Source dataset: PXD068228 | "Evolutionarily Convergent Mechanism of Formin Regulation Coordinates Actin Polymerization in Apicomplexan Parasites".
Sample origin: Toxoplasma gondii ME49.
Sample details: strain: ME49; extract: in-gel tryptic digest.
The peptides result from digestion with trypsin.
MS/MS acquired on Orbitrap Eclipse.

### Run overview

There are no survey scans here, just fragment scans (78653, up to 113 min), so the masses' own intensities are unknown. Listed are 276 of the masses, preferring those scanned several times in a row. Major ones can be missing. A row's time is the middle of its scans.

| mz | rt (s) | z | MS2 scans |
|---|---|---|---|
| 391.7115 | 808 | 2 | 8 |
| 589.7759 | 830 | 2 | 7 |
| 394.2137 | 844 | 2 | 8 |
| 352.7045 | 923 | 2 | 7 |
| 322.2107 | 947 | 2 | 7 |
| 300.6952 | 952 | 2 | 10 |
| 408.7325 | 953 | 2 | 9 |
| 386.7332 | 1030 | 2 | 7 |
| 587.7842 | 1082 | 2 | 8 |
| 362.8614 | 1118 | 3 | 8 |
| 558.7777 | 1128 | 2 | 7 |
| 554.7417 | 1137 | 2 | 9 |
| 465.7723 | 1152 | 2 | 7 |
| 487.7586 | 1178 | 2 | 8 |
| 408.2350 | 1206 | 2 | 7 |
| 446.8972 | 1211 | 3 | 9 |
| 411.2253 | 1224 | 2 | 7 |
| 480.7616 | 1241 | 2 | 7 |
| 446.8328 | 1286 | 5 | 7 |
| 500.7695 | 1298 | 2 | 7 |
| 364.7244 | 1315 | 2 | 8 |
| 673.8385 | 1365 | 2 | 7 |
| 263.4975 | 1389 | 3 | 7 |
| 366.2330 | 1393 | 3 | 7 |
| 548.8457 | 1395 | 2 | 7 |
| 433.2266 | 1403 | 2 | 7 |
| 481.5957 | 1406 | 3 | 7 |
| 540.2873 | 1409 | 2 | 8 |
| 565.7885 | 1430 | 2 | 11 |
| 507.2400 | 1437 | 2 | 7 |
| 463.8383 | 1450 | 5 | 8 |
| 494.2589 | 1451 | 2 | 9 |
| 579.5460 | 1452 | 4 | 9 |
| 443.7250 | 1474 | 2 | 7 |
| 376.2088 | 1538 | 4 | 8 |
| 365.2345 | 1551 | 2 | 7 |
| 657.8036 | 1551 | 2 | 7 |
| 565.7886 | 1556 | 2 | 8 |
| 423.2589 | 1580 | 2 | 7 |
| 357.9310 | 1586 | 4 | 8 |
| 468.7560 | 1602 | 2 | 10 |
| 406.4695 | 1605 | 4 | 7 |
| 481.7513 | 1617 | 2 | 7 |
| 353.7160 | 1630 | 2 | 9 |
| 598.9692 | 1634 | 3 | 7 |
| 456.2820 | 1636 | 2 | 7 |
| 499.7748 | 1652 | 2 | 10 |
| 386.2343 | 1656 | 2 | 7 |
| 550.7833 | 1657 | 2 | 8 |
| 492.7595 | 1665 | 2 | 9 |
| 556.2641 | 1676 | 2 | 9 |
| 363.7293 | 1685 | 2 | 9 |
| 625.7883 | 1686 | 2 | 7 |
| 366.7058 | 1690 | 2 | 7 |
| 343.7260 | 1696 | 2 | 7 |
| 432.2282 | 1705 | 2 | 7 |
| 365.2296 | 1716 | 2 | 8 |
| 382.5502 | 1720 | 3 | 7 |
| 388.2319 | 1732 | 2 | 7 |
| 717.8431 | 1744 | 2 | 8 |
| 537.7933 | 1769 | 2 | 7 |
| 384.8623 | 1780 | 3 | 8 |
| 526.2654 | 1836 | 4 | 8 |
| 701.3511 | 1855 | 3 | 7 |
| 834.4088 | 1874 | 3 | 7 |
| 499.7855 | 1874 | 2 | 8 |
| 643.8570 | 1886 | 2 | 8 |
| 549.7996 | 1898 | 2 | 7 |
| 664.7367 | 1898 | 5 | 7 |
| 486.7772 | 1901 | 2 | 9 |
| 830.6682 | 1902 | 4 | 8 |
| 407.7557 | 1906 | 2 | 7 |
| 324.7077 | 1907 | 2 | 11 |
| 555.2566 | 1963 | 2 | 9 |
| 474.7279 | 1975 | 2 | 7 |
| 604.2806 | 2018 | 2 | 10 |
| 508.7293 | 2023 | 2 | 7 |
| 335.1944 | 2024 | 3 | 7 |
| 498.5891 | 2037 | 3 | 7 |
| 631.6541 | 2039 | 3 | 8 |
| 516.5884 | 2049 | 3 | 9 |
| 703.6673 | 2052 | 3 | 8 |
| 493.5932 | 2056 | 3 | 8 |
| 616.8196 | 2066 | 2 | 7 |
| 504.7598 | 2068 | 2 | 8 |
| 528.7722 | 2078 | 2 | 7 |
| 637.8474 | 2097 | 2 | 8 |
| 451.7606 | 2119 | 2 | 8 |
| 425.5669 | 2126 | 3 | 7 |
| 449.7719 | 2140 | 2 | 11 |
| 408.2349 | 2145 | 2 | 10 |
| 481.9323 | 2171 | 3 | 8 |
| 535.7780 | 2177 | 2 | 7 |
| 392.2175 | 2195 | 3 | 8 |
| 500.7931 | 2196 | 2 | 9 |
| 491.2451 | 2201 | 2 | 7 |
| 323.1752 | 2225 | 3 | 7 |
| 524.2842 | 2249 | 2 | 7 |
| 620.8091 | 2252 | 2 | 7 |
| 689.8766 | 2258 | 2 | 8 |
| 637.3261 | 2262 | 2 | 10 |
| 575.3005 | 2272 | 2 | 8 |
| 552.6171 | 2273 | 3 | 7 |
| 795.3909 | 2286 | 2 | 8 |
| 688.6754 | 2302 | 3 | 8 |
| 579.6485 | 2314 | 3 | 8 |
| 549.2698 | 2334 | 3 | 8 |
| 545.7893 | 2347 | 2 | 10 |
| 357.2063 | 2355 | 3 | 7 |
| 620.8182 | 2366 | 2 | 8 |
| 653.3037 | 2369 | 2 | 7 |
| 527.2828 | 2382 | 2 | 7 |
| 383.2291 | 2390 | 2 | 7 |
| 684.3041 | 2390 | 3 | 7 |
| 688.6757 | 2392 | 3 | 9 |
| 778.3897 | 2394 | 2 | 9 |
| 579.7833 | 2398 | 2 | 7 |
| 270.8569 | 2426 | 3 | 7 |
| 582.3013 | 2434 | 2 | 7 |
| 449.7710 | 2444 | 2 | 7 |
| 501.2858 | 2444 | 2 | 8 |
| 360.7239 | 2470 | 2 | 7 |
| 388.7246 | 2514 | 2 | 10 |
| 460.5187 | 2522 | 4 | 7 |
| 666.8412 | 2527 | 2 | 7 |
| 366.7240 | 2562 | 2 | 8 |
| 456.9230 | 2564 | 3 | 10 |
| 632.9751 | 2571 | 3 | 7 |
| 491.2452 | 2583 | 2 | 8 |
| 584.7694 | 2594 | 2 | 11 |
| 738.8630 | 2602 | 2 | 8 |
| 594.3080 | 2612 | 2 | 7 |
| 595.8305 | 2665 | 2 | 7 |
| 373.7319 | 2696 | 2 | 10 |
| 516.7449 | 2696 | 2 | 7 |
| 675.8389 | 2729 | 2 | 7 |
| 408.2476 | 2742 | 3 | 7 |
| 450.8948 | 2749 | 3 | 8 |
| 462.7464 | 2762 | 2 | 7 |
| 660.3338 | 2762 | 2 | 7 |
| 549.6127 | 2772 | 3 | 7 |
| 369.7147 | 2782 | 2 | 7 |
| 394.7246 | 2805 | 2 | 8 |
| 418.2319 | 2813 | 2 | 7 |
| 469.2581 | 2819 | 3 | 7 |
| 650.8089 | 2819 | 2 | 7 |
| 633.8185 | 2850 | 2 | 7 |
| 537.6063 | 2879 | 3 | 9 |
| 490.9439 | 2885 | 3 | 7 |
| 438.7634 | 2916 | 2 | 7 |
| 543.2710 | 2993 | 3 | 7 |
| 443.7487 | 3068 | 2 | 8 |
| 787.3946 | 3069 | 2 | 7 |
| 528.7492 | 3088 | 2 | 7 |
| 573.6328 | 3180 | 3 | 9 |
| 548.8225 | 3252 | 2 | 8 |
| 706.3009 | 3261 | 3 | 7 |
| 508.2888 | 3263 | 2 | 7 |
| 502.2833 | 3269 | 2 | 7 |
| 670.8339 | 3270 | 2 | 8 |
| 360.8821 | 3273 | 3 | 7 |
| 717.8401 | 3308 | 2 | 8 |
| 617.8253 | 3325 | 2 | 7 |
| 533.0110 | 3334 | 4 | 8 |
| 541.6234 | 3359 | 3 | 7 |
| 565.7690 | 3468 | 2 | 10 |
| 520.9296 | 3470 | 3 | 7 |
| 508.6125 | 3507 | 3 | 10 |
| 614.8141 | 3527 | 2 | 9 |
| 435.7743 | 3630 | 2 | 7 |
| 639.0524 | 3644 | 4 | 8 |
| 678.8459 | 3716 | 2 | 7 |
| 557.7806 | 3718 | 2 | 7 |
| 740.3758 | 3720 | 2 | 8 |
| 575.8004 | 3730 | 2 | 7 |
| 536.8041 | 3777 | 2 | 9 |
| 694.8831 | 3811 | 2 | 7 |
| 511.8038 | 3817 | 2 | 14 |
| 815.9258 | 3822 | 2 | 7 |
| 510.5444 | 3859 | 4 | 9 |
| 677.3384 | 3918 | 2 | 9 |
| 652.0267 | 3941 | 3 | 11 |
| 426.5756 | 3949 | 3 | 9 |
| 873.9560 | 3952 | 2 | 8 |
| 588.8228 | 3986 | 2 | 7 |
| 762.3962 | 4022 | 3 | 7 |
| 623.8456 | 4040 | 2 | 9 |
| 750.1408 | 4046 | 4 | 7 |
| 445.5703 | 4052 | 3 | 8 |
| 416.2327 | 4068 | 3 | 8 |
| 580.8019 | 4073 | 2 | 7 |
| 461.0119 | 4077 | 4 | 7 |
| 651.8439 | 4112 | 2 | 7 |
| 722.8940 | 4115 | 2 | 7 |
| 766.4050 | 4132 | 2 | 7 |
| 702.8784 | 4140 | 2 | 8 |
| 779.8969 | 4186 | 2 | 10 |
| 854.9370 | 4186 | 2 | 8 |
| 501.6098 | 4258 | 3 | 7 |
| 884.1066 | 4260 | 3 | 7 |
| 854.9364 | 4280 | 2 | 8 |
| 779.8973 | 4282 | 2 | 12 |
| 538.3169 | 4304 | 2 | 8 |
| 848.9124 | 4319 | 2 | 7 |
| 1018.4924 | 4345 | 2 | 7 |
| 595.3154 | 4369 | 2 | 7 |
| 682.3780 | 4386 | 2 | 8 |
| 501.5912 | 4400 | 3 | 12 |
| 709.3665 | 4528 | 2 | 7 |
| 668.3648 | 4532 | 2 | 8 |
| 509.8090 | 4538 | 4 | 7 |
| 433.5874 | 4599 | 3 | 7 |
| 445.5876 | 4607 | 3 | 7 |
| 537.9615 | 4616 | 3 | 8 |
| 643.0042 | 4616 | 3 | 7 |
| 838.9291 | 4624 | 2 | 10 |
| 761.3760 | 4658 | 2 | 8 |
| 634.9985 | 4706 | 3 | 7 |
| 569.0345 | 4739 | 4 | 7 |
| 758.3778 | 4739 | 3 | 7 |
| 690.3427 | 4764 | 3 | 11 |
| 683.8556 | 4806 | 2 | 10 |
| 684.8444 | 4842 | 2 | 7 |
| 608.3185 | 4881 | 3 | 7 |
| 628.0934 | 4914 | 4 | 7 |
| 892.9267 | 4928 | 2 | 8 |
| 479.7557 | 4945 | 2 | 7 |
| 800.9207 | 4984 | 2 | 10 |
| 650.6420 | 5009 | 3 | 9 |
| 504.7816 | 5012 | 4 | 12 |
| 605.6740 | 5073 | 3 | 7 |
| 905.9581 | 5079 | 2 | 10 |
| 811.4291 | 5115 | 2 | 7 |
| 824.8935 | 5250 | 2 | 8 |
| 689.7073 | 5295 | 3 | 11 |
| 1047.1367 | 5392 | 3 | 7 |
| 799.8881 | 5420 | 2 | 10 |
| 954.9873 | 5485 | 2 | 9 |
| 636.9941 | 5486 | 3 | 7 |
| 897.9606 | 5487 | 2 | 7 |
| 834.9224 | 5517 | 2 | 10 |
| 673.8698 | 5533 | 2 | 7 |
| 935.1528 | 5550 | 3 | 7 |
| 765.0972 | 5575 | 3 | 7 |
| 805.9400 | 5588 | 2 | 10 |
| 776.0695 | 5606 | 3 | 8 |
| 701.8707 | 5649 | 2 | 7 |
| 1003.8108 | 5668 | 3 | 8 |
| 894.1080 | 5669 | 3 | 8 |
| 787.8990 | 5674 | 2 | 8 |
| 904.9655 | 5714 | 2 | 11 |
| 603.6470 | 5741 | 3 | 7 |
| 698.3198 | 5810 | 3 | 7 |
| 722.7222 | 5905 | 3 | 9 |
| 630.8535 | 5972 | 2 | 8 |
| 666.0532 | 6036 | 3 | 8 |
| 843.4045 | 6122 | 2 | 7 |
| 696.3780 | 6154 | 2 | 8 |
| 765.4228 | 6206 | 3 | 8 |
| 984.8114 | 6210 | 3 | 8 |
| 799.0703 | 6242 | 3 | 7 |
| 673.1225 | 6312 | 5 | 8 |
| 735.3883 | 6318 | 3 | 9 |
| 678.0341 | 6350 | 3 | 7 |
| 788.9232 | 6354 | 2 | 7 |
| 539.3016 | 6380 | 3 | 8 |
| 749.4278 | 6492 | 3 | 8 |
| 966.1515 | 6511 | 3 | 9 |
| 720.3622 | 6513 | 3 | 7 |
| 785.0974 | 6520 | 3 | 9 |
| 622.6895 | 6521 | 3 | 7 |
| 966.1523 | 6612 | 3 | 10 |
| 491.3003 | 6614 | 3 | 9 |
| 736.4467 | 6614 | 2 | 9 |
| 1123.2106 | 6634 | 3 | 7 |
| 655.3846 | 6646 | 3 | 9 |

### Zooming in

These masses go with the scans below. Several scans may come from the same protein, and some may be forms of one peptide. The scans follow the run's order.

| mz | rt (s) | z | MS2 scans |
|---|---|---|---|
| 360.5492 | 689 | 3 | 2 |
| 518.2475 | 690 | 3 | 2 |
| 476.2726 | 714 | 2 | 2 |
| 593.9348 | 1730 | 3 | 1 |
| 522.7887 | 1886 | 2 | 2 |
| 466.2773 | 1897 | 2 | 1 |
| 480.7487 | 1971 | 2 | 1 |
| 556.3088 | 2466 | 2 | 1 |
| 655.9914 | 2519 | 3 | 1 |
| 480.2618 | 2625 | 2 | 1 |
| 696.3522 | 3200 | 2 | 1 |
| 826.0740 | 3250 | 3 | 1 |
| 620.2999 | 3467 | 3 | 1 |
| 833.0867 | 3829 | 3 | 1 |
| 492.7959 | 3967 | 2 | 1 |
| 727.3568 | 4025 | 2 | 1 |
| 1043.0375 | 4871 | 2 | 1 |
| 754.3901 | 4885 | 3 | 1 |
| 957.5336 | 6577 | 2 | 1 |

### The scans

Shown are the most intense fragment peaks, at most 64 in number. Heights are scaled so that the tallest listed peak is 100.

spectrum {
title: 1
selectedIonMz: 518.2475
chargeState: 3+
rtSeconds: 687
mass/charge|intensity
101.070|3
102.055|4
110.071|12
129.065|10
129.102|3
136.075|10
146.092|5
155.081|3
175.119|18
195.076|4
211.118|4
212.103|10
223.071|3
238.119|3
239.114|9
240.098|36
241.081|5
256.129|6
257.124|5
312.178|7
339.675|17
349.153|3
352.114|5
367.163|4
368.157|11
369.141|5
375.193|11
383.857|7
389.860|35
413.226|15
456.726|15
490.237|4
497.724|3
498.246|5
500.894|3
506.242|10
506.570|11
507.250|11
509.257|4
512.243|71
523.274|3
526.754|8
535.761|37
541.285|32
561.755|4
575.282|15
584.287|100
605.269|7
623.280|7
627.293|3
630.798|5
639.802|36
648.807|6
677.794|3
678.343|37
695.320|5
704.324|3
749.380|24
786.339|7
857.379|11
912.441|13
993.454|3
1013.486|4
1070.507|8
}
First choice: QQEPGTYAHQTHR 99%
Protein: Trichohyalin (TGME49_225200, S8EXC3)
Fragment matches:
* 175.119 = y1
* 312.178 = y2
* 413.226 = y3
* 541.285 = y4
* 678.343 = y5
* 339.675 = y5^2
* 749.380 = y6
* 375.193 = y6^2
* 912.441 = y7
* 456.726 = y7^2
* 1013.486 = y8
* 507.250 = y8^2
* 1070.507 = y9
* 535.761 = y9^2
* 584.287 = y10^2
* 389.860 = y10^3
* 648.807 = y11^2
* 257.124 = b2
* 523.274 = y4-H2O
* 498.246 = y8-H2O^2
* 526.754 = y9-H2O^2
* 575.282 = y10-H2O^2
* 639.802 = y11-H2O^2
* 704.324 = y12-NH3^2
* 239.114 = b2-H2O
* 240.098 = b2-NH3
* 368.157 = b3-H2O
* 369.141 = b3-NH3
* 623.280 = b6-H2O
* 786.339 = b7-H2O
* 857.379 = b8-H2O
* 497.724 = b9-H2O^2
* 561.755 = b10-H2O^2
* 101.070 = a1
* 512.243 = p-H2O^3
* 155.081 = internal PG
* 238.119 = internal PGT-H2O
* 256.129 = internal PGT
* 627.293 = internal PGTYAH
* 102.055 = imm(E)
* 110.071 = imm(H)
* 136.075 = imm(Y)

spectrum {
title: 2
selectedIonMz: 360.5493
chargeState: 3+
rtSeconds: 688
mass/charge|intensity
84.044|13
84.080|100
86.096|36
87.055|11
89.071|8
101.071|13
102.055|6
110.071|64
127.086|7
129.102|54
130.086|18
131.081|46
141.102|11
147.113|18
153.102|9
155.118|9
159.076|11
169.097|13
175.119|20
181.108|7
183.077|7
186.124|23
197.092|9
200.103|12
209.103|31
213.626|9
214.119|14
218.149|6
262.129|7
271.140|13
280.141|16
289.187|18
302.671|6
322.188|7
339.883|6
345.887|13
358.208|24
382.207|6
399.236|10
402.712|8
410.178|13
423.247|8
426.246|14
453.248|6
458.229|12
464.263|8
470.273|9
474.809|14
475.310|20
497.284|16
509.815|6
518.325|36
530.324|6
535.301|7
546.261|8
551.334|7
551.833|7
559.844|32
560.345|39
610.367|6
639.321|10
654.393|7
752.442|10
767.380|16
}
First choice: KAQAALAHAAK 99%
Protein: Trichohyalin (TGME49_225200, S8EXC3)
Fragment matches:
* 147.113 = y1
* 218.149 = y2
* 289.187 = y3
* 426.246 = y4
* 213.626 = y4^2
* 497.284 = y5
* 610.367 = y6
* 752.442 = y8
* 399.236 = b4
* 470.273 = b5
* 654.393 = b7
* 129.102 = y1-H2O
* 130.086 = y1-NH3
* 382.207 = b4-NH3
* 453.248 = b5-NH3
* 271.140 = internal AQA
* 280.141 = internal AHA
* 322.188 = internal LAH
* 84.044 = imm(Q-NH3)
* 84.080 = imm(K-NH3)
* 86.096 = imm(L/I)
* 101.071 = imm(Q)
* 110.071 = imm(H)

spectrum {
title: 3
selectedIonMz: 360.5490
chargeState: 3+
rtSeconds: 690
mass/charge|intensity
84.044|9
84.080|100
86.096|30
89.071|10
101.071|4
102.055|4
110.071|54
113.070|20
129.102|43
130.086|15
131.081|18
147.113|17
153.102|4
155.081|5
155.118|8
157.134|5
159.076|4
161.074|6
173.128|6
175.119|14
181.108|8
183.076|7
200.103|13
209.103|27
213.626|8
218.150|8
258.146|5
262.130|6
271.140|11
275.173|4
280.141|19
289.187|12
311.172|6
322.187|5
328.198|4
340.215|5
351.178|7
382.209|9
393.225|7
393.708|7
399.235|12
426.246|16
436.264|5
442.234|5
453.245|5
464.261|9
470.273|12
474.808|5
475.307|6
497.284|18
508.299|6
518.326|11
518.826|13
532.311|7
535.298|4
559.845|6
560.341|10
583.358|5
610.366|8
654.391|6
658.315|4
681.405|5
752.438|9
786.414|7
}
Same precursor as scan 2 and at about the same time. Shared peaks include scan 2's y1, y2, y3, y4, y4^2, y5, y6 and y8.
First choice: KAQAALAHAAK 99%
Protein: Trichohyalin (TGME49_225200, S8EXC3)
Fragment matches:
* 147.113 = y1
* 218.150 = y2
* 289.187 = y3
* 426.246 = y4
* 213.626 = y4^2
* 497.284 = y5
* 610.366 = y6
* 681.405 = y7
* 752.438 = y8
* 328.198 = b3
* 399.235 = b4
* 470.273 = b5
* 583.358 = b6
* 654.391 = b7
* 129.102 = y1-H2O
* 130.086 = y1-NH3
* 311.172 = b3-NH3
* 382.209 = b4-NH3
* 453.245 = b5-NH3
* 271.140 = internal AQA
* 280.141 = internal AHA
* 322.187 = internal LAH
* 351.178 = internal AHAA
* 393.225 = internal ALAH
* 84.044 = imm(Q-NH3)
* 84.080 = imm(K-NH3)
* 86.096 = imm(L/I)
* 101.071 = imm(Q)
* 110.071 = imm(H)

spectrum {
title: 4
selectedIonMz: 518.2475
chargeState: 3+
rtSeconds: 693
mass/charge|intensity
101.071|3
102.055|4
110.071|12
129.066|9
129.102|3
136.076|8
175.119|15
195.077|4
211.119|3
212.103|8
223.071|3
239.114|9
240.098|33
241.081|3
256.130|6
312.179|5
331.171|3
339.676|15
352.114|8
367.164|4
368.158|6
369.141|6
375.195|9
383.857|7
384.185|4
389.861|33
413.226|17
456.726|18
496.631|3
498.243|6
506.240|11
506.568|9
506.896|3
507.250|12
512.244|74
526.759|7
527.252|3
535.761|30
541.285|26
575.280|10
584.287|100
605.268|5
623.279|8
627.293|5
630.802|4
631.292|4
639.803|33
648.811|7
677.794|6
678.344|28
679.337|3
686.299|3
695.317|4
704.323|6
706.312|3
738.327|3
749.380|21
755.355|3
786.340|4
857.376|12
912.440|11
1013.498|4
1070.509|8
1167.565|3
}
The same precursor as scan 1 and at about the same time. The peaks in common include scan 1's y7^2, y8, y8^2, y9, y9^2, y10^2, y10^3 and y11^2.
First choice: QQEPGTYAHQTHR 99%
Protein: Trichohyalin (TGME49_225200, S8EXC3)
Fragment matches:
* 175.119 = y1
* 312.179 = y2
* 413.226 = y3
* 541.285 = y4
* 678.344 = y5
* 339.676 = y5^2
* 749.380 = y6
* 375.195 = y6^2
* 912.440 = y7
* 456.726 = y7^2
* 1013.498 = y8
* 507.250 = y8^2
* 1070.509 = y9
* 535.761 = y9^2
* 1167.565 = y10
* 584.287 = y10^2
* 389.861 = y10^3
* 648.811 = y11^2
* 498.243 = y8-H2O^2
* 526.759 = y9-H2O^2
* 527.252 = y9-NH3^2
* 575.280 = y10-H2O^2
* 639.803 = y11-H2O^2
* 704.323 = y12-NH3^2
* 239.114 = b2-H2O
* 240.098 = b2-NH3
* 368.158 = b3-H2O
* 369.141 = b3-NH3
* 623.279 = b6-H2O
* 786.340 = b7-H2O
* 857.376 = b8-H2O
* 101.071 = a1
* 512.244 = p-H2O^3
* 256.130 = internal PGT
* 627.293 = internal PGTYAH
* 102.055 = imm(E)
* 110.071 = imm(H)
* 136.076 = imm(Y)

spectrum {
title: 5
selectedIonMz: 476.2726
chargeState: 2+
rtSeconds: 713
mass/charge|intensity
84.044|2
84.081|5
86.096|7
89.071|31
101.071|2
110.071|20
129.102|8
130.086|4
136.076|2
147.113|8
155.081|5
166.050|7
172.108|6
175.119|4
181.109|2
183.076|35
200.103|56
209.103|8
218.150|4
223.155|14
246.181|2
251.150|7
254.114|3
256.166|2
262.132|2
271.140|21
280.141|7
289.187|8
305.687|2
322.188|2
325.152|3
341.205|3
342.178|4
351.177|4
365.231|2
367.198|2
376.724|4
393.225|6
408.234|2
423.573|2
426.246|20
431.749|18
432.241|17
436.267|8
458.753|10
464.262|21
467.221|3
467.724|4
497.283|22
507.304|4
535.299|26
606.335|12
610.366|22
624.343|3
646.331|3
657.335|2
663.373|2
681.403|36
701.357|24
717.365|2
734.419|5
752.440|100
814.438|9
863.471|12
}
Relative to scan 3, the neutral mass is about 128.09 Da lighter. The peaks in common include that scan's y1, y2, y3, y4, y5, y6, y7 and y8. Shifted by that mass: scan 3's b3 to 200.103 (b2 here), b4 to 271.140 (b3 here), b5 to 342.178 (b4 here).
First choice: AQAALAHAAK 99%
Protein: Trichohyalin (TGME49_225200, S8EXC3)
Fragment matches:
* 147.113 = y1
* 218.150 = y2
* 289.187 = y3
* 426.246 = y4
* 497.283 = y5
* 610.366 = y6
* 305.687 = y6^2
* 681.403 = y7
* 341.205 = y7^2
* 752.440 = y8
* 376.724 = y8^2
* 200.103 = b2
* 271.140 = b3
* 342.178 = b4
* 129.102 = y1-H2O
* 130.086 = y1-NH3
* 408.234 = y4-H2O
* 863.471 = y9-NH3
* 432.241 = y9-NH3^2
* 183.076 = b2-NH3
* 254.114 = b3-NH3
* 325.152 = b4-NH3
* 646.331 = b7-NH3
* 717.365 = b8-NH3
* 172.108 = a2
* 181.109 = internal AH-CO
* 209.103 = internal AH
* 256.166 = internal AAL
* 280.141 = internal AHA
* 322.188 = internal LAH
* 351.177 = internal AHAA
* 393.225 = internal ALAH
* 84.044 = imm(Q-NH3)
* 84.081 = imm(K-NH3)
* 86.096 = imm(L/I)
* 101.071 = imm(Q)
* 110.071 = imm(H)

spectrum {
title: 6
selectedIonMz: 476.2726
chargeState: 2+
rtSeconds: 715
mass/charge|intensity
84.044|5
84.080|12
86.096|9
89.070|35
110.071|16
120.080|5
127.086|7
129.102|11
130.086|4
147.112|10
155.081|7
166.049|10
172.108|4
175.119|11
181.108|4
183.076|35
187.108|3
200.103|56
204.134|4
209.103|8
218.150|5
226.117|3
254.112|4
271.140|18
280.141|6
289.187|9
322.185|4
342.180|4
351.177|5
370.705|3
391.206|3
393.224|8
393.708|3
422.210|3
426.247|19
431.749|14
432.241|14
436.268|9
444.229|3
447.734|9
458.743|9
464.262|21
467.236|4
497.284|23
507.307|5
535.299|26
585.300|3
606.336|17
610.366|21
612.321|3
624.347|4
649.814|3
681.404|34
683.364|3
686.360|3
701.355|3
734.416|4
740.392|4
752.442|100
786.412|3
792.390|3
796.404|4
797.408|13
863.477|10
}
The same precursor as scan 5 and at about the same time. Recurring here: that scan's y1, y2, y3, y4, y5, y6, y7 and y8.
First choice: AQAALAHAAK 99%
Protein: Trichohyalin (TGME49_225200, S8EXC3)
Fragment matches:
* 147.112 = y1
* 218.150 = y2
* 289.187 = y3
* 426.247 = y4
* 497.284 = y5
* 610.366 = y6
* 681.404 = y7
* 752.442 = y8
* 200.103 = b2
* 271.140 = b3
* 342.180 = b4
* 129.102 = y1-H2O
* 130.086 = y1-NH3
* 863.477 = y9-NH3
* 432.241 = y9-NH3^2
* 183.076 = b2-NH3
* 254.112 = b3-NH3
* 172.108 = a2
* 181.108 = internal AH-CO
* 209.103 = internal AH
* 280.141 = internal AHA
* 322.185 = internal LAH
* 351.177 = internal AHAA
* 393.224 = internal ALAH
* 84.044 = imm(Q-NH3)
* 84.080 = imm(K-NH3)
* 86.096 = imm(L/I)
* 110.071 = imm(H)

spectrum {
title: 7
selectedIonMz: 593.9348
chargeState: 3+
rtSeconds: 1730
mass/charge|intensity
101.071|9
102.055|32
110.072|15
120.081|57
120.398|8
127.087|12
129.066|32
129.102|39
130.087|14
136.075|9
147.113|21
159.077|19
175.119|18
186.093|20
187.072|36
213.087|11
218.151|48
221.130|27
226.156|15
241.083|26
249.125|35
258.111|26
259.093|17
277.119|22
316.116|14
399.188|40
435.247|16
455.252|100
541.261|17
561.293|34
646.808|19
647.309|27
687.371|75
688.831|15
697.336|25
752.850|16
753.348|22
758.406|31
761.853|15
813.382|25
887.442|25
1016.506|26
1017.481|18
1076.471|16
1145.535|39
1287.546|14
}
First choice: AGEETFEEEAPKEDAK 99%
Protein: Uncharacterized protein (TGME49_232080, S8GK56)
Fragment matches:
* 147.113 = y1
* 218.151 = y2
* 687.371 = y6
* 758.406 = y7
* 887.442 = y8
* 1016.506 = y9
* 1145.535 = y10
* 646.808 = y11^2
* 697.336 = y12^2
* 761.853 = y13^2
* 129.066 = b2
* 258.111 = b3
* 129.102 = y1-H2O
* 130.087 = y1-NH3
* 752.850 = y13-H2O^2
* 753.348 = y13-NH3^2
* 101.071 = a2
* 159.077 = internal GE-CO
* 187.072 = internal GE
* 221.130 = internal TF-CO
* 226.156 = internal PK
* 241.083 = internal EE-H2O
* 249.125 = internal TF
* 259.093 = internal EE
* 277.119 = internal FE
* 316.116 = internal GEE
* 541.261 = internal PKEDA
* 102.055 = imm(E)
* 120.081 = imm(F)
* 647.309 = y11^2 13C

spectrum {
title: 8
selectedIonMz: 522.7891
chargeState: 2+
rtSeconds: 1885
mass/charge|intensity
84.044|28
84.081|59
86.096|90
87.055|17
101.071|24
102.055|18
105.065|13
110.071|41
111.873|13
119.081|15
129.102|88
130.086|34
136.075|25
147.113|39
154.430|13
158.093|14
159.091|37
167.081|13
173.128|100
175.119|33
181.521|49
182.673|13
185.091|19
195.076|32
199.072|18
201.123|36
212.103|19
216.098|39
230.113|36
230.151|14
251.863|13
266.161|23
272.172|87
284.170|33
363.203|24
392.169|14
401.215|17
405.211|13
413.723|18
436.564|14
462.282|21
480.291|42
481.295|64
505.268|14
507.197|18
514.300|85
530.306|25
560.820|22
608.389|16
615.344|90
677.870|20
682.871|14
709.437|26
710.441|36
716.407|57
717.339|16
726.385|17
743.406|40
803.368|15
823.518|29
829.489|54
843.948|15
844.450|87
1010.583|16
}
First choice: SLTQTIEPR 99%
Protein: Uncharacterized protein (TGME49_232080, S8GK56)
Fragment matches:
* 175.119 = y1
* 272.172 = y2
* 401.215 = y3
* 514.300 = y4
* 615.344 = y5
* 743.406 = y6
* 844.450 = y7
* 201.123 = b2
* 158.093 = y1-NH3
* 726.385 = y6-NH3
* 363.203 = y6-H2O^2
* 413.723 = y7-H2O^2
* 173.128 = a2
* 84.044 = imm(E-H2O)
* 86.096 = imm(L/I)
* 101.071 = imm(Q)
* 102.055 = imm(E)

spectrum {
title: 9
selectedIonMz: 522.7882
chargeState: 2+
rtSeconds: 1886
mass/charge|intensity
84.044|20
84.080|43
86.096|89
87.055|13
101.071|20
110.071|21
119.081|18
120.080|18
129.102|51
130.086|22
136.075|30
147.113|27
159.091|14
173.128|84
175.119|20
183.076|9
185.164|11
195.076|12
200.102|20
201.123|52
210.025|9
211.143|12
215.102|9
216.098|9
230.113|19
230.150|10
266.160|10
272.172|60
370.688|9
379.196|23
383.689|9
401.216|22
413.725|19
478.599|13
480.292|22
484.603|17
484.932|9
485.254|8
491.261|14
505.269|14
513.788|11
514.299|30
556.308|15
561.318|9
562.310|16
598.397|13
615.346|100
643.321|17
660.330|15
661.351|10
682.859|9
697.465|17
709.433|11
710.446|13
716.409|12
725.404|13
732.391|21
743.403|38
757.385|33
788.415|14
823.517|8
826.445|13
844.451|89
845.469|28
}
The same precursor as scan 8 and at about the same time. Shared peaks include that scan's b2, y1, y2, y3, y4, y5, y6 and y7.
First choice: SLTQTIEPR 99%
Protein: Uncharacterized protein (TGME49_232080, S8GK56)
Fragment matches:
* 175.119 = y1
* 272.172 = y2
* 401.216 = y3
* 514.299 = y4
* 615.346 = y5
* 743.403 = y6
* 844.451 = y7
* 201.123 = b2
* 826.445 = y7-H2O
* 413.725 = y7-H2O^2
* 173.128 = a2
* 230.113 = internal TQ
* 84.044 = imm(E-H2O)
* 86.096 = imm(L/I)
* 101.071 = imm(Q)

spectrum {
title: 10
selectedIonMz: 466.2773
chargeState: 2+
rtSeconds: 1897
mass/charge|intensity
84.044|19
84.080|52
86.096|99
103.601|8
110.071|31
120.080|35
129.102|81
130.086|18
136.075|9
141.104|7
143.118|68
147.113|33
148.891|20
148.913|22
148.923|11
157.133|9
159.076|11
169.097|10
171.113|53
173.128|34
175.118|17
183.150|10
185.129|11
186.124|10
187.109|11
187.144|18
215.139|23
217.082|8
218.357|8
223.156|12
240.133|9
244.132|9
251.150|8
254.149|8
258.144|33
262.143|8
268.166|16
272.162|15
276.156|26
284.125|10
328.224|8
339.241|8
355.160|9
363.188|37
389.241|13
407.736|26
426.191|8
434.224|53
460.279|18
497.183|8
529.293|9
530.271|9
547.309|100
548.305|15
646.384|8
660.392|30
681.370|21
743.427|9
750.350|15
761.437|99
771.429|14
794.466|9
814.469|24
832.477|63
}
First choice: VATLLATDK 99%
Protein: Uncharacterized protein (TGME49_232080, S8GK56)
Fragment matches:
* 147.113 = y1
* 262.143 = y2
* 363.188 = y3
* 434.224 = y4
* 547.309 = y5
* 660.392 = y6
* 761.437 = y7
* 832.477 = y8
* 171.113 = b2
* 272.162 = b3
* 129.102 = y1-H2O
* 130.086 = y1-NH3
* 244.132 = y2-H2O
* 529.293 = y5-H2O
* 743.427 = y7-H2O
* 814.469 = y8-H2O
* 407.736 = y8-H2O^2
* 254.149 = b3-H2O
* 143.118 = a2
* 157.133 = internal LA-CO
* 185.129 = internal LA
* 187.144 = internal TL-CO
* 215.139 = internal TL
* 217.082 = internal TD
* 328.224 = internal TLL
* 84.080 = imm(K-NH3)
* 86.096 = imm(L/I)

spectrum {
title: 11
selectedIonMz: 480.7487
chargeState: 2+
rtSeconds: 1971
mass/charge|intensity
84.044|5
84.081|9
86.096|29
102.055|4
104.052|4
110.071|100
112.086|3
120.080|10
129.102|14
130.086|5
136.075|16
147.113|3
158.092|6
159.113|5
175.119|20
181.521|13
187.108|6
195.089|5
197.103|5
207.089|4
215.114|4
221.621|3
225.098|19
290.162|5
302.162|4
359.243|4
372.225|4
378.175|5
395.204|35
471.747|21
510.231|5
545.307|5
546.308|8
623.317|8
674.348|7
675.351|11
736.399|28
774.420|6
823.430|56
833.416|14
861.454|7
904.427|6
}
First choice: HSLLDYGR 99%
Protein: Uncharacterized protein (TGME49_232080, S8GK56)
Fragment matches:
* 175.119 = y1
* 395.204 = y3
* 510.231 = y4
* 623.317 = y5
* 736.399 = y6
* 823.430 = y7
* 225.098 = b2
* 158.092 = y1-NH3
* 215.114 = y2-NH3
* 378.175 = y3-NH3
* 207.089 = b2-H2O
* 197.103 = a2
* 471.747 = p-H2O^2
* 86.096 = imm(L/I)
* 110.071 = imm(H)
* 112.086 = imm(R-NH3)
* 136.075 = imm(Y)

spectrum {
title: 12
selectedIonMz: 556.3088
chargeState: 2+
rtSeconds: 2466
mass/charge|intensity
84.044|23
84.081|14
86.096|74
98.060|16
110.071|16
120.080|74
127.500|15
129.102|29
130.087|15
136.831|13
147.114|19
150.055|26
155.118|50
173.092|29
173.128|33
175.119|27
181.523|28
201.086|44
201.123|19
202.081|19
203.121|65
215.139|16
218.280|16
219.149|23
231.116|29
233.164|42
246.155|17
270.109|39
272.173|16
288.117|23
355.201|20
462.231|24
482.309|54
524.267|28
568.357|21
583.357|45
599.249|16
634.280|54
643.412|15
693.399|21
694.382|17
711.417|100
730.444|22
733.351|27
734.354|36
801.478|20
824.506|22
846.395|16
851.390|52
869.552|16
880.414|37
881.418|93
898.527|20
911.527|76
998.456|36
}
First choice: AESIQTPLPR 99%
Protein: Uncharacterized protein (TGME49_232080, S8GK56)
Fragment matches:
* 175.119 = y1
* 272.173 = y2
* 482.309 = y4
* 583.357 = y5
* 711.417 = y6
* 824.506 = y7
* 911.527 = y8
* 201.086 = b2
* 288.117 = b3
* 693.399 = y6-H2O
* 694.382 = y6-NH3
* 270.109 = b3-H2O
* 173.092 = a2
* 84.044 = imm(E-H2O)
* 86.096 = imm(L/I)
Apparently also in the isolation window: VMFVGDSAER (2+, m/z 555.77): b2 231.116, y4 462.231, y6 634.280, y7 733.351, y8 880.414

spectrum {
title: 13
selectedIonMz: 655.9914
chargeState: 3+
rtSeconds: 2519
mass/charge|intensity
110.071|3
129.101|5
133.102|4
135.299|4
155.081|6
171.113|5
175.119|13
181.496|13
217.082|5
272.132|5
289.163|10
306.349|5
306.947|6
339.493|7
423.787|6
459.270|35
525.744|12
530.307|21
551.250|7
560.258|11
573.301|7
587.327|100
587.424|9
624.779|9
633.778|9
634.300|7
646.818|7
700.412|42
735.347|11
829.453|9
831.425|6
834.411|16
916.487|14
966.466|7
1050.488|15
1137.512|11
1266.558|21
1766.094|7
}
First choice: TPSPHSGAVTDSELGAGIGGR 99%
Protein: Uncharacterized protein (TGME49_232080, S8GK56)
Fragment matches:
* 175.119 = y1
* 289.163 = y3
* 459.270 = y5
* 530.307 = y6
* 587.327 = y7
* 700.412 = y8
* 829.453 = y9
* 916.487 = y10
* 735.347 = b8
* 834.411 = b9
* 1050.488 = b11
* 525.744 = b11^2
* 1137.512 = b12
* 1266.558 = b13
* 633.778 = b13^2
* 272.132 = y3-NH3
* 560.258 = b12-H2O^2
* 624.779 = b13-H2O^2
* 171.113 = a2
* 217.082 = internal TD
* 110.071 = imm(H)

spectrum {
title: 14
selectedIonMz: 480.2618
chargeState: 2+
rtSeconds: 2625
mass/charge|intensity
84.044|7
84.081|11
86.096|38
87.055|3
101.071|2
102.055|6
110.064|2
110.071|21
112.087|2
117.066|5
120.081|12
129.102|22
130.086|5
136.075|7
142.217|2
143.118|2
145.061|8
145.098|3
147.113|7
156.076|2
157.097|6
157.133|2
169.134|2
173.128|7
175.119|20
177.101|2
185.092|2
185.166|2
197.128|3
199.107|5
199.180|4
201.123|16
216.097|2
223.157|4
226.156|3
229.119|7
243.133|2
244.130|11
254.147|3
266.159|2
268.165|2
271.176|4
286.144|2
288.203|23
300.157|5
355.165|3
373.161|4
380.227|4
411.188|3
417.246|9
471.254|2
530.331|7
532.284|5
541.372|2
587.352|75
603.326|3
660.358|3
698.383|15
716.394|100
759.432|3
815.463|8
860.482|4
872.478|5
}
First choice: SGVEGLEIR 99%
Protein: Uncharacterized protein (TGME49_232080, S8GK56)
Fragment matches:
* 175.119 = y1
* 288.203 = y2
* 417.246 = y3
* 530.331 = y4
* 587.352 = y5
* 716.394 = y6
* 815.463 = y7
* 872.478 = y8
* 145.061 = b2
* 244.130 = b3
* 271.176 = y2-NH3
* 698.383 = y6-H2O
* 355.165 = b4-H2O
* 117.066 = a2
* 471.254 = p-H2O^2
* 129.102 = internal GV-CO
* 157.097 = internal GV
* 201.123 = internal VE-CO
* 229.119 = internal VE
* 243.133 = internal LE
* 300.157 = internal EGL
* 84.044 = imm(E-H2O)
* 86.096 = imm(L/I)
* 102.055 = imm(E)
* 112.087 = imm(R-NH3)

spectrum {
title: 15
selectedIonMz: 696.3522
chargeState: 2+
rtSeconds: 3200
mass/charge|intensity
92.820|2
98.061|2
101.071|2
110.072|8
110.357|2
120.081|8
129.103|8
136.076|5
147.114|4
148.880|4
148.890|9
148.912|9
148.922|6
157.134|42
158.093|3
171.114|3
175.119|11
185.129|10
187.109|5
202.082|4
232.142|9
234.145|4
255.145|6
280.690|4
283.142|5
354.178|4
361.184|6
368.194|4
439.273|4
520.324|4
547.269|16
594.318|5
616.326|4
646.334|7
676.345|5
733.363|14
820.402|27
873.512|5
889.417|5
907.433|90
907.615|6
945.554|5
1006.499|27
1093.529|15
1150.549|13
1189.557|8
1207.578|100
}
First choice: AIGGSVSSSVWEGR 99%
Protein: Uncharacterized protein (TGME49_232080, S8GK56)
Fragment matches:
* 175.119 = y1
* 232.142 = y2
* 361.184 = y3
* 547.269 = y4
* 646.334 = y5
* 733.363 = y6
* 820.402 = y7
* 907.433 = y8
* 1006.499 = y9
* 1093.529 = y10
* 1150.549 = y11
* 1207.578 = y12
* 185.129 = b2
* 158.093 = y1-NH3
* 889.417 = y8-H2O
* 1189.557 = y12-H2O
* 368.194 = b5-H2O
* 157.134 = a2
* 171.114 = internal IG
* 187.109 = internal SV
* 202.082 = internal GGS

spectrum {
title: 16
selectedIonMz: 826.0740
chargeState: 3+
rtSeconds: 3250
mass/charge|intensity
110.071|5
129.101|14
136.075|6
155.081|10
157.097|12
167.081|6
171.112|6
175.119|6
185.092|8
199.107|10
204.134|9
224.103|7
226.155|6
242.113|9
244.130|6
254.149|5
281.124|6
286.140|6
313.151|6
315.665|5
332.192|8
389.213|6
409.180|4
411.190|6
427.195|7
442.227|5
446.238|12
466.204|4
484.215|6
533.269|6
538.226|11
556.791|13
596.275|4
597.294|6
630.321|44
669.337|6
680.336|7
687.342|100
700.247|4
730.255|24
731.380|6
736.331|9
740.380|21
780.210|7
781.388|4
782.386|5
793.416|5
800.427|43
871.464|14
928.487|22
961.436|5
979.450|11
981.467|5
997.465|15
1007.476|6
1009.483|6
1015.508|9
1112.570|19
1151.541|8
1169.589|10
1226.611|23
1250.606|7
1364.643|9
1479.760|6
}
First choice: GVSPTPDGGAGTPGVGGPSGALGPSGGGAGK 99%
Protein: Uncharacterized protein (TGME49_232080, S8GK56)
Fragment matches:
* 204.134 = y2
* 332.192 = y4
* 389.213 = y5
* 446.238 = y6
* 533.269 = y7
* 630.321 = y8
* 315.665 = y8^2
* 687.342 = y9
* 800.427 = y10
* 871.464 = y11
* 928.487 = y12
* 1015.508 = y13
* 1112.570 = y14
* 556.791 = y14^2
* 1169.589 = y15
* 1226.611 = y16
* 1479.760 = y19
* 740.380 = y19^2
* 157.097 = b2
* 244.130 = b3
* 442.227 = b5
* 997.465 = b12
* 1151.541 = b14
* 1250.606 = b15
* 1364.643 = b17
* 669.337 = y9-H2O
* 731.380 = y19-H2O^2
* 782.386 = y20-NH3^2
* 1009.483 = y26-NH3^2
* 979.450 = b12-H2O
* 129.101 = a2
* 155.081 = internal PG
* 167.081 = internal SP-H2O
* 171.112 = internal LG
* 185.092 = internal SP
* 199.107 = internal PT
* 224.103 = internal GPS-H2O
* 242.113 = internal GPS
* 254.149 = internal PGV
* 286.140 = internal SPT
* 313.151 = internal GTPG
* 411.190 = internal PTPD
* 427.195 = internal PSGGGA

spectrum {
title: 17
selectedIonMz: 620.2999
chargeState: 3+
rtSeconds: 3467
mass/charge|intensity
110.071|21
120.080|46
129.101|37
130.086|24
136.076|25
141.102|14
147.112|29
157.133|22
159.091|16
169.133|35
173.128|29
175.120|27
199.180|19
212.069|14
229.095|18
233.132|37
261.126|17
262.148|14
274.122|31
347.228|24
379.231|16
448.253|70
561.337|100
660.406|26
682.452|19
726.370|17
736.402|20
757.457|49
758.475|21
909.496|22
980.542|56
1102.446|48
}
First choice: TTDFHGVNDDPVISVSR 90%
Protein: Uncharacterized protein (TGME49_232080, S8GK56)
Fragment matches:
* 175.120 = y1
* 262.148 = y2
* 448.253 = y4
* 561.337 = y5
* 660.406 = y6
* 757.457 = y7
* 379.231 = y7^2
* 1102.446 = b10
* 110.071 = imm(H)
* 120.080 = imm(F)

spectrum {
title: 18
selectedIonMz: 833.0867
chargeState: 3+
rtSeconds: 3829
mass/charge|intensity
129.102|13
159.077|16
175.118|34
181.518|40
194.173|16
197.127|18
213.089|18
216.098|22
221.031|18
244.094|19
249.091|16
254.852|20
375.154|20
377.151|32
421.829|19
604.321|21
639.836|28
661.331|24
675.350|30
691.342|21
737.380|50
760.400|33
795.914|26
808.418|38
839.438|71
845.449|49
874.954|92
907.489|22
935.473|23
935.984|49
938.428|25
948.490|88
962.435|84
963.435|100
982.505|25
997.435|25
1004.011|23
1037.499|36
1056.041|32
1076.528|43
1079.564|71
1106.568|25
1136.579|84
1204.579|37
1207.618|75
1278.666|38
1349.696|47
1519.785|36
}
First choice: VGTESQFASAGLAAAGPHGEASVAVGR 99%
Protein: Uncharacterized protein (TGME49_232080, S8GK56)
Fragment matches:
* 175.118 = y1
* 845.449 = y9
* 982.505 = y10
* 1079.564 = y11
* 1136.579 = y12
* 1207.618 = y13
* 604.321 = y13^2
* 1278.666 = y14
* 639.836 = y14^2
* 1349.696 = y15
* 675.350 = y15^2
* 1519.785 = y17
* 760.400 = y17^2
* 795.914 = y18^2
* 839.438 = y19^2
* 874.954 = y20^2
* 948.490 = y21^2
* 1056.041 = y23^2
* 1004.011 = y22-NH3^2
* 129.102 = a2
* 159.077 = internal GT
* 216.098 = internal SQ
* 375.154 = internal GTES

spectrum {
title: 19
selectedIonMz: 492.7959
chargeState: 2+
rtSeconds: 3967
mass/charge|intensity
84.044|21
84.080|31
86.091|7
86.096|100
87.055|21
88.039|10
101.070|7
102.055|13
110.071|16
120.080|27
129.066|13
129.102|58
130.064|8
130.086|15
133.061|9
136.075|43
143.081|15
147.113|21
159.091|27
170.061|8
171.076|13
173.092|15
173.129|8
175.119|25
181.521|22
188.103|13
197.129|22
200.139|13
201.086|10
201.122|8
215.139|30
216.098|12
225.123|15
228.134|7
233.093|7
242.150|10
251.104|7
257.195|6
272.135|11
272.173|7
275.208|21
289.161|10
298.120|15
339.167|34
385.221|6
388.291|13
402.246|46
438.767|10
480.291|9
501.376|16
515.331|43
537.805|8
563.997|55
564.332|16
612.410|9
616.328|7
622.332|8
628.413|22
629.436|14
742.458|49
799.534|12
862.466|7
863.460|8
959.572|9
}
First choice: ELNLLLNR 99%
Protein: Uncharacterized protein (TGME49_232080, S8GK56)
Fragment matches:
* 175.119 = y1
* 289.161 = y2
* 402.246 = y3
* 515.331 = y4
* 628.413 = y5
* 742.458 = y6
* 272.135 = y2-NH3
* 385.221 = y3-NH3
* 225.123 = b2-H2O
* 339.167 = b3-H2O
* 102.055 = a1
* 215.139 = a2
* 84.044 = imm(E-H2O)
* 86.096 = imm(L/I)
* 87.055 = imm(N)

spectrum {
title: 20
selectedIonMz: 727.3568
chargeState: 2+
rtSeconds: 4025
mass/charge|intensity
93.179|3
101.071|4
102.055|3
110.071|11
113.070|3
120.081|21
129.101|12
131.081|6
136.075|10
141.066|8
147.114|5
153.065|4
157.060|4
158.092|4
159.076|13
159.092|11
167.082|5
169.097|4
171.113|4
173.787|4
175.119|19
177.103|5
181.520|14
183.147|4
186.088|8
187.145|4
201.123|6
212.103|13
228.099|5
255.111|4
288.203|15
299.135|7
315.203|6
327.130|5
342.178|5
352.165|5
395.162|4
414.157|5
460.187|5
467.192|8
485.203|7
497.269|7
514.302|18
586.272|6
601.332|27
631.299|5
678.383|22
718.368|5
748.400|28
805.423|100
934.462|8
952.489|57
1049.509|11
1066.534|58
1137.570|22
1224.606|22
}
First choice: GTASANFGFSPEIR 99%
Protein: Uncharacterized protein (TGME49_232080, S8GK56)
Fragment matches:
* 175.119 = y1
* 288.203 = y2
* 514.302 = y4
* 601.332 = y5
* 748.400 = y6
* 805.423 = y7
* 952.489 = y8
* 1066.534 = y9
* 1137.570 = y10
* 1224.606 = y11
* 159.076 = b2
* 158.092 = y1-NH3
* 497.269 = y4-NH3
* 1049.509 = y9-NH3
* 141.066 = b2-H2O
* 212.103 = b3-H2O
* 299.135 = b4-H2O
* 485.203 = b6-NH3
* 131.081 = a2
* 186.088 = internal AN
* 352.165 = internal FGF
* 102.055 = imm(E)
* 120.081 = imm(F)

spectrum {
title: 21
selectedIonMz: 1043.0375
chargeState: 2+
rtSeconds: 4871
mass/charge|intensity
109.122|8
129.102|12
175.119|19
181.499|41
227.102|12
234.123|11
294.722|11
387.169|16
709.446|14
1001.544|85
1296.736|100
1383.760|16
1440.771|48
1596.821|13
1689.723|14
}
First choice: SGETGGGVGSPVVPFEASVPVR 60%
Protein: Uncharacterized protein (TGME49_232080, S8GK56), if the peptide is right
Fragment matches:
* 175.119 = y1
* 1001.544 = y9
* 1296.736 = y12
* 1383.760 = y13
* 1440.771 = y14

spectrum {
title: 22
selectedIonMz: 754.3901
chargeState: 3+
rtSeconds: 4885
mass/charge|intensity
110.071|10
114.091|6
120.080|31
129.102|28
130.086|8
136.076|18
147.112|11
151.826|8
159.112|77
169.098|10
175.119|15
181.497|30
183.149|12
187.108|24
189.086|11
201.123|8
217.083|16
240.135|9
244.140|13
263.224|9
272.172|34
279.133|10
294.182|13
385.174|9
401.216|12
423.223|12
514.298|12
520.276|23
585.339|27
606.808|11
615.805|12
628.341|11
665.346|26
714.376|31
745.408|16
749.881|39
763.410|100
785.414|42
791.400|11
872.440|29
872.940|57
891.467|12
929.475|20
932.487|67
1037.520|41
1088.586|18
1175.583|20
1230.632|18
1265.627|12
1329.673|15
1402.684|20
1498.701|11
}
First choice: SRPPPLDPPESGVFAEALEPR 99%
Protein: Uncharacterized protein (TGME49_232080, S8GK56)
Fragment matches:
* 175.119 = y1
* 272.172 = y2
* 401.216 = y3
* 514.298 = y4
* 585.339 = y5
* 714.376 = y6
* 785.414 = y7
* 932.487 = y8
* 1088.586 = y10
* 1175.583 = y11
* 749.881 = y14^2
* 244.140 = b2
* 763.410 = b7
* 1230.632 = b12
* 615.805 = b12^2
* 1329.673 = b13
* 665.346 = b13^2
* 745.408 = b7-H2O
* 606.808 = b12-H2O^2
* 189.086 = internal ES-CO
* 217.083 = internal ES
* 423.223 = internal PPLD
* 520.276 = internal PPPLD
* 120.080 = imm(F)

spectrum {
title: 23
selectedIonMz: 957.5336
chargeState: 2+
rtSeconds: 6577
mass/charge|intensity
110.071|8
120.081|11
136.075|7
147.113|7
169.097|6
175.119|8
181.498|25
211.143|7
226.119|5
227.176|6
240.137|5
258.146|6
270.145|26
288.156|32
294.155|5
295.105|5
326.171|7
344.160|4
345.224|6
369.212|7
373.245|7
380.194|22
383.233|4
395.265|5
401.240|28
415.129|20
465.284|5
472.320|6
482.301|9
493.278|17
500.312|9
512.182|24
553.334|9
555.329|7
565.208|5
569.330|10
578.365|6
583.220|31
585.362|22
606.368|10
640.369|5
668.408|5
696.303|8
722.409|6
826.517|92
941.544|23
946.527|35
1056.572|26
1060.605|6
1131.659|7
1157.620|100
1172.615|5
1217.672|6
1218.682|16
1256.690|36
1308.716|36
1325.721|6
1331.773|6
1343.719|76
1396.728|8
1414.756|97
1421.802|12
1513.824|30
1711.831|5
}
First choice: SSLLVASVTDDPLSALVAR 99%
Protein: Uncharacterized protein (TGME49_232080, S8GK56)
Fragment matches:
* 175.119 = y1
* 345.224 = y3
* 826.517 = y8
* 941.544 = y9
* 1056.572 = y10
* 1157.620 = y11
* 1256.690 = y12
* 1343.719 = y13
* 1414.756 = y14
* 1513.824 = y15
* 288.156 = b3
* 401.240 = b4
* 500.312 = b5
* 1325.721 = y13-H2O
* 270.145 = b3-H2O
* 383.233 = b4-H2O
* 482.301 = b5-H2O
* 553.334 = b6-H2O
* 640.369 = b7-H2O
* 373.245 = a4
* 211.143 = internal PL
* 227.176 = internal LL
* 240.137 = internal VAS-H2O
* 258.146 = internal VAS
* 326.171 = internal DPL
* 369.212 = internal PLSA

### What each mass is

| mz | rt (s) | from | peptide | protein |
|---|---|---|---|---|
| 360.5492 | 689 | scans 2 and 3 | KAQAALAHAAK | Trichohyalin (S8EXC3) |
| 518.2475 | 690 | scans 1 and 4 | QQEPGTYAHQTHR | Trichohyalin (S8EXC3) |
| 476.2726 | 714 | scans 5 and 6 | AQAALAHAAK | Trichohyalin (S8EXC3) |
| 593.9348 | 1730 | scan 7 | AGEETFEEEAPKEDAK | Uncharacterized protein (S8GK56) |
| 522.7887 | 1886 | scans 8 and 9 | SLTQTIEPR | Uncharacterized protein (S8GK56) |
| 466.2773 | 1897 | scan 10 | VATLLATDK | Uncharacterized protein (S8GK56) |
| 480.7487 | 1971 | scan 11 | HSLLDYGR | Uncharacterized protein (S8GK56) |
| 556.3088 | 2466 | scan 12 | AESIQTPLPR | Uncharacterized protein (S8GK56) |
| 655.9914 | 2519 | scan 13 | TPSPHSGAVTDSELGAGIGGR | Uncharacterized protein (S8GK56) |
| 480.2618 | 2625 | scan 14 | SGVEGLEIR | Uncharacterized protein (S8GK56) |
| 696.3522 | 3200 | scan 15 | AIGGSVSSSVWEGR | Uncharacterized protein (S8GK56) |
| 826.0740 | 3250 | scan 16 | GVSPTPDGGAGTPGVGGPSGALGPSGGGAGK | Uncharacterized protein (S8GK56) |
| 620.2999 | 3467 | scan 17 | TTDFHGVNDDPVISVSR | Uncharacterized protein (S8GK56) |
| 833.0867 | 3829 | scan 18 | VGTESQFASAGLAAAGPHGEASVAVGR | Uncharacterized protein (S8GK56) |
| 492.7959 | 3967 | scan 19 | ELNLLLNR | Uncharacterized protein (S8GK56) |
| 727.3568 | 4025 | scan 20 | GTASANFGFSPEIR | Uncharacterized protein (S8GK56) |
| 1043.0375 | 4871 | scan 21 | SGETGGGVGSPVVPFEASVPVR (uncertain) | Uncharacterized protein (S8GK56), if the peptide is right |
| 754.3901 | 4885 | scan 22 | SRPPPLDPPESGVFAEALEPR | Uncharacterized protein (S8GK56) |
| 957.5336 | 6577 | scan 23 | SSLLVASVTDDPLSALVAR | Uncharacterized protein (S8GK56) |

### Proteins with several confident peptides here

- Scans 1, 2, 3, 4, 5 and 6: 3 peptides of Trichohyalin (TGME49_225200, S8EXC3). These scans cover residues 1348-1358 and 1400-1412 of its 1641 residues.
- Scans 7, 8, 9, 10, 11, 12, 13, 14, 15, 16, 17, 18, 19, 20, 22 and 23: 15 peptides of Uncharacterized protein (TGME49_232080, S8GK56). These scans cover residues 139-147, 261-268, 1233-1242, 1552-1559, 1620-1636, 2114-2134, 2186-2201, 2292-2300, 3020-3038, 3243-3269, 3465-3473, 3780-3800, 4018-4048, 4276-4289 and 4499-4512 of its 10329 residues. Scan 21 may belong here too.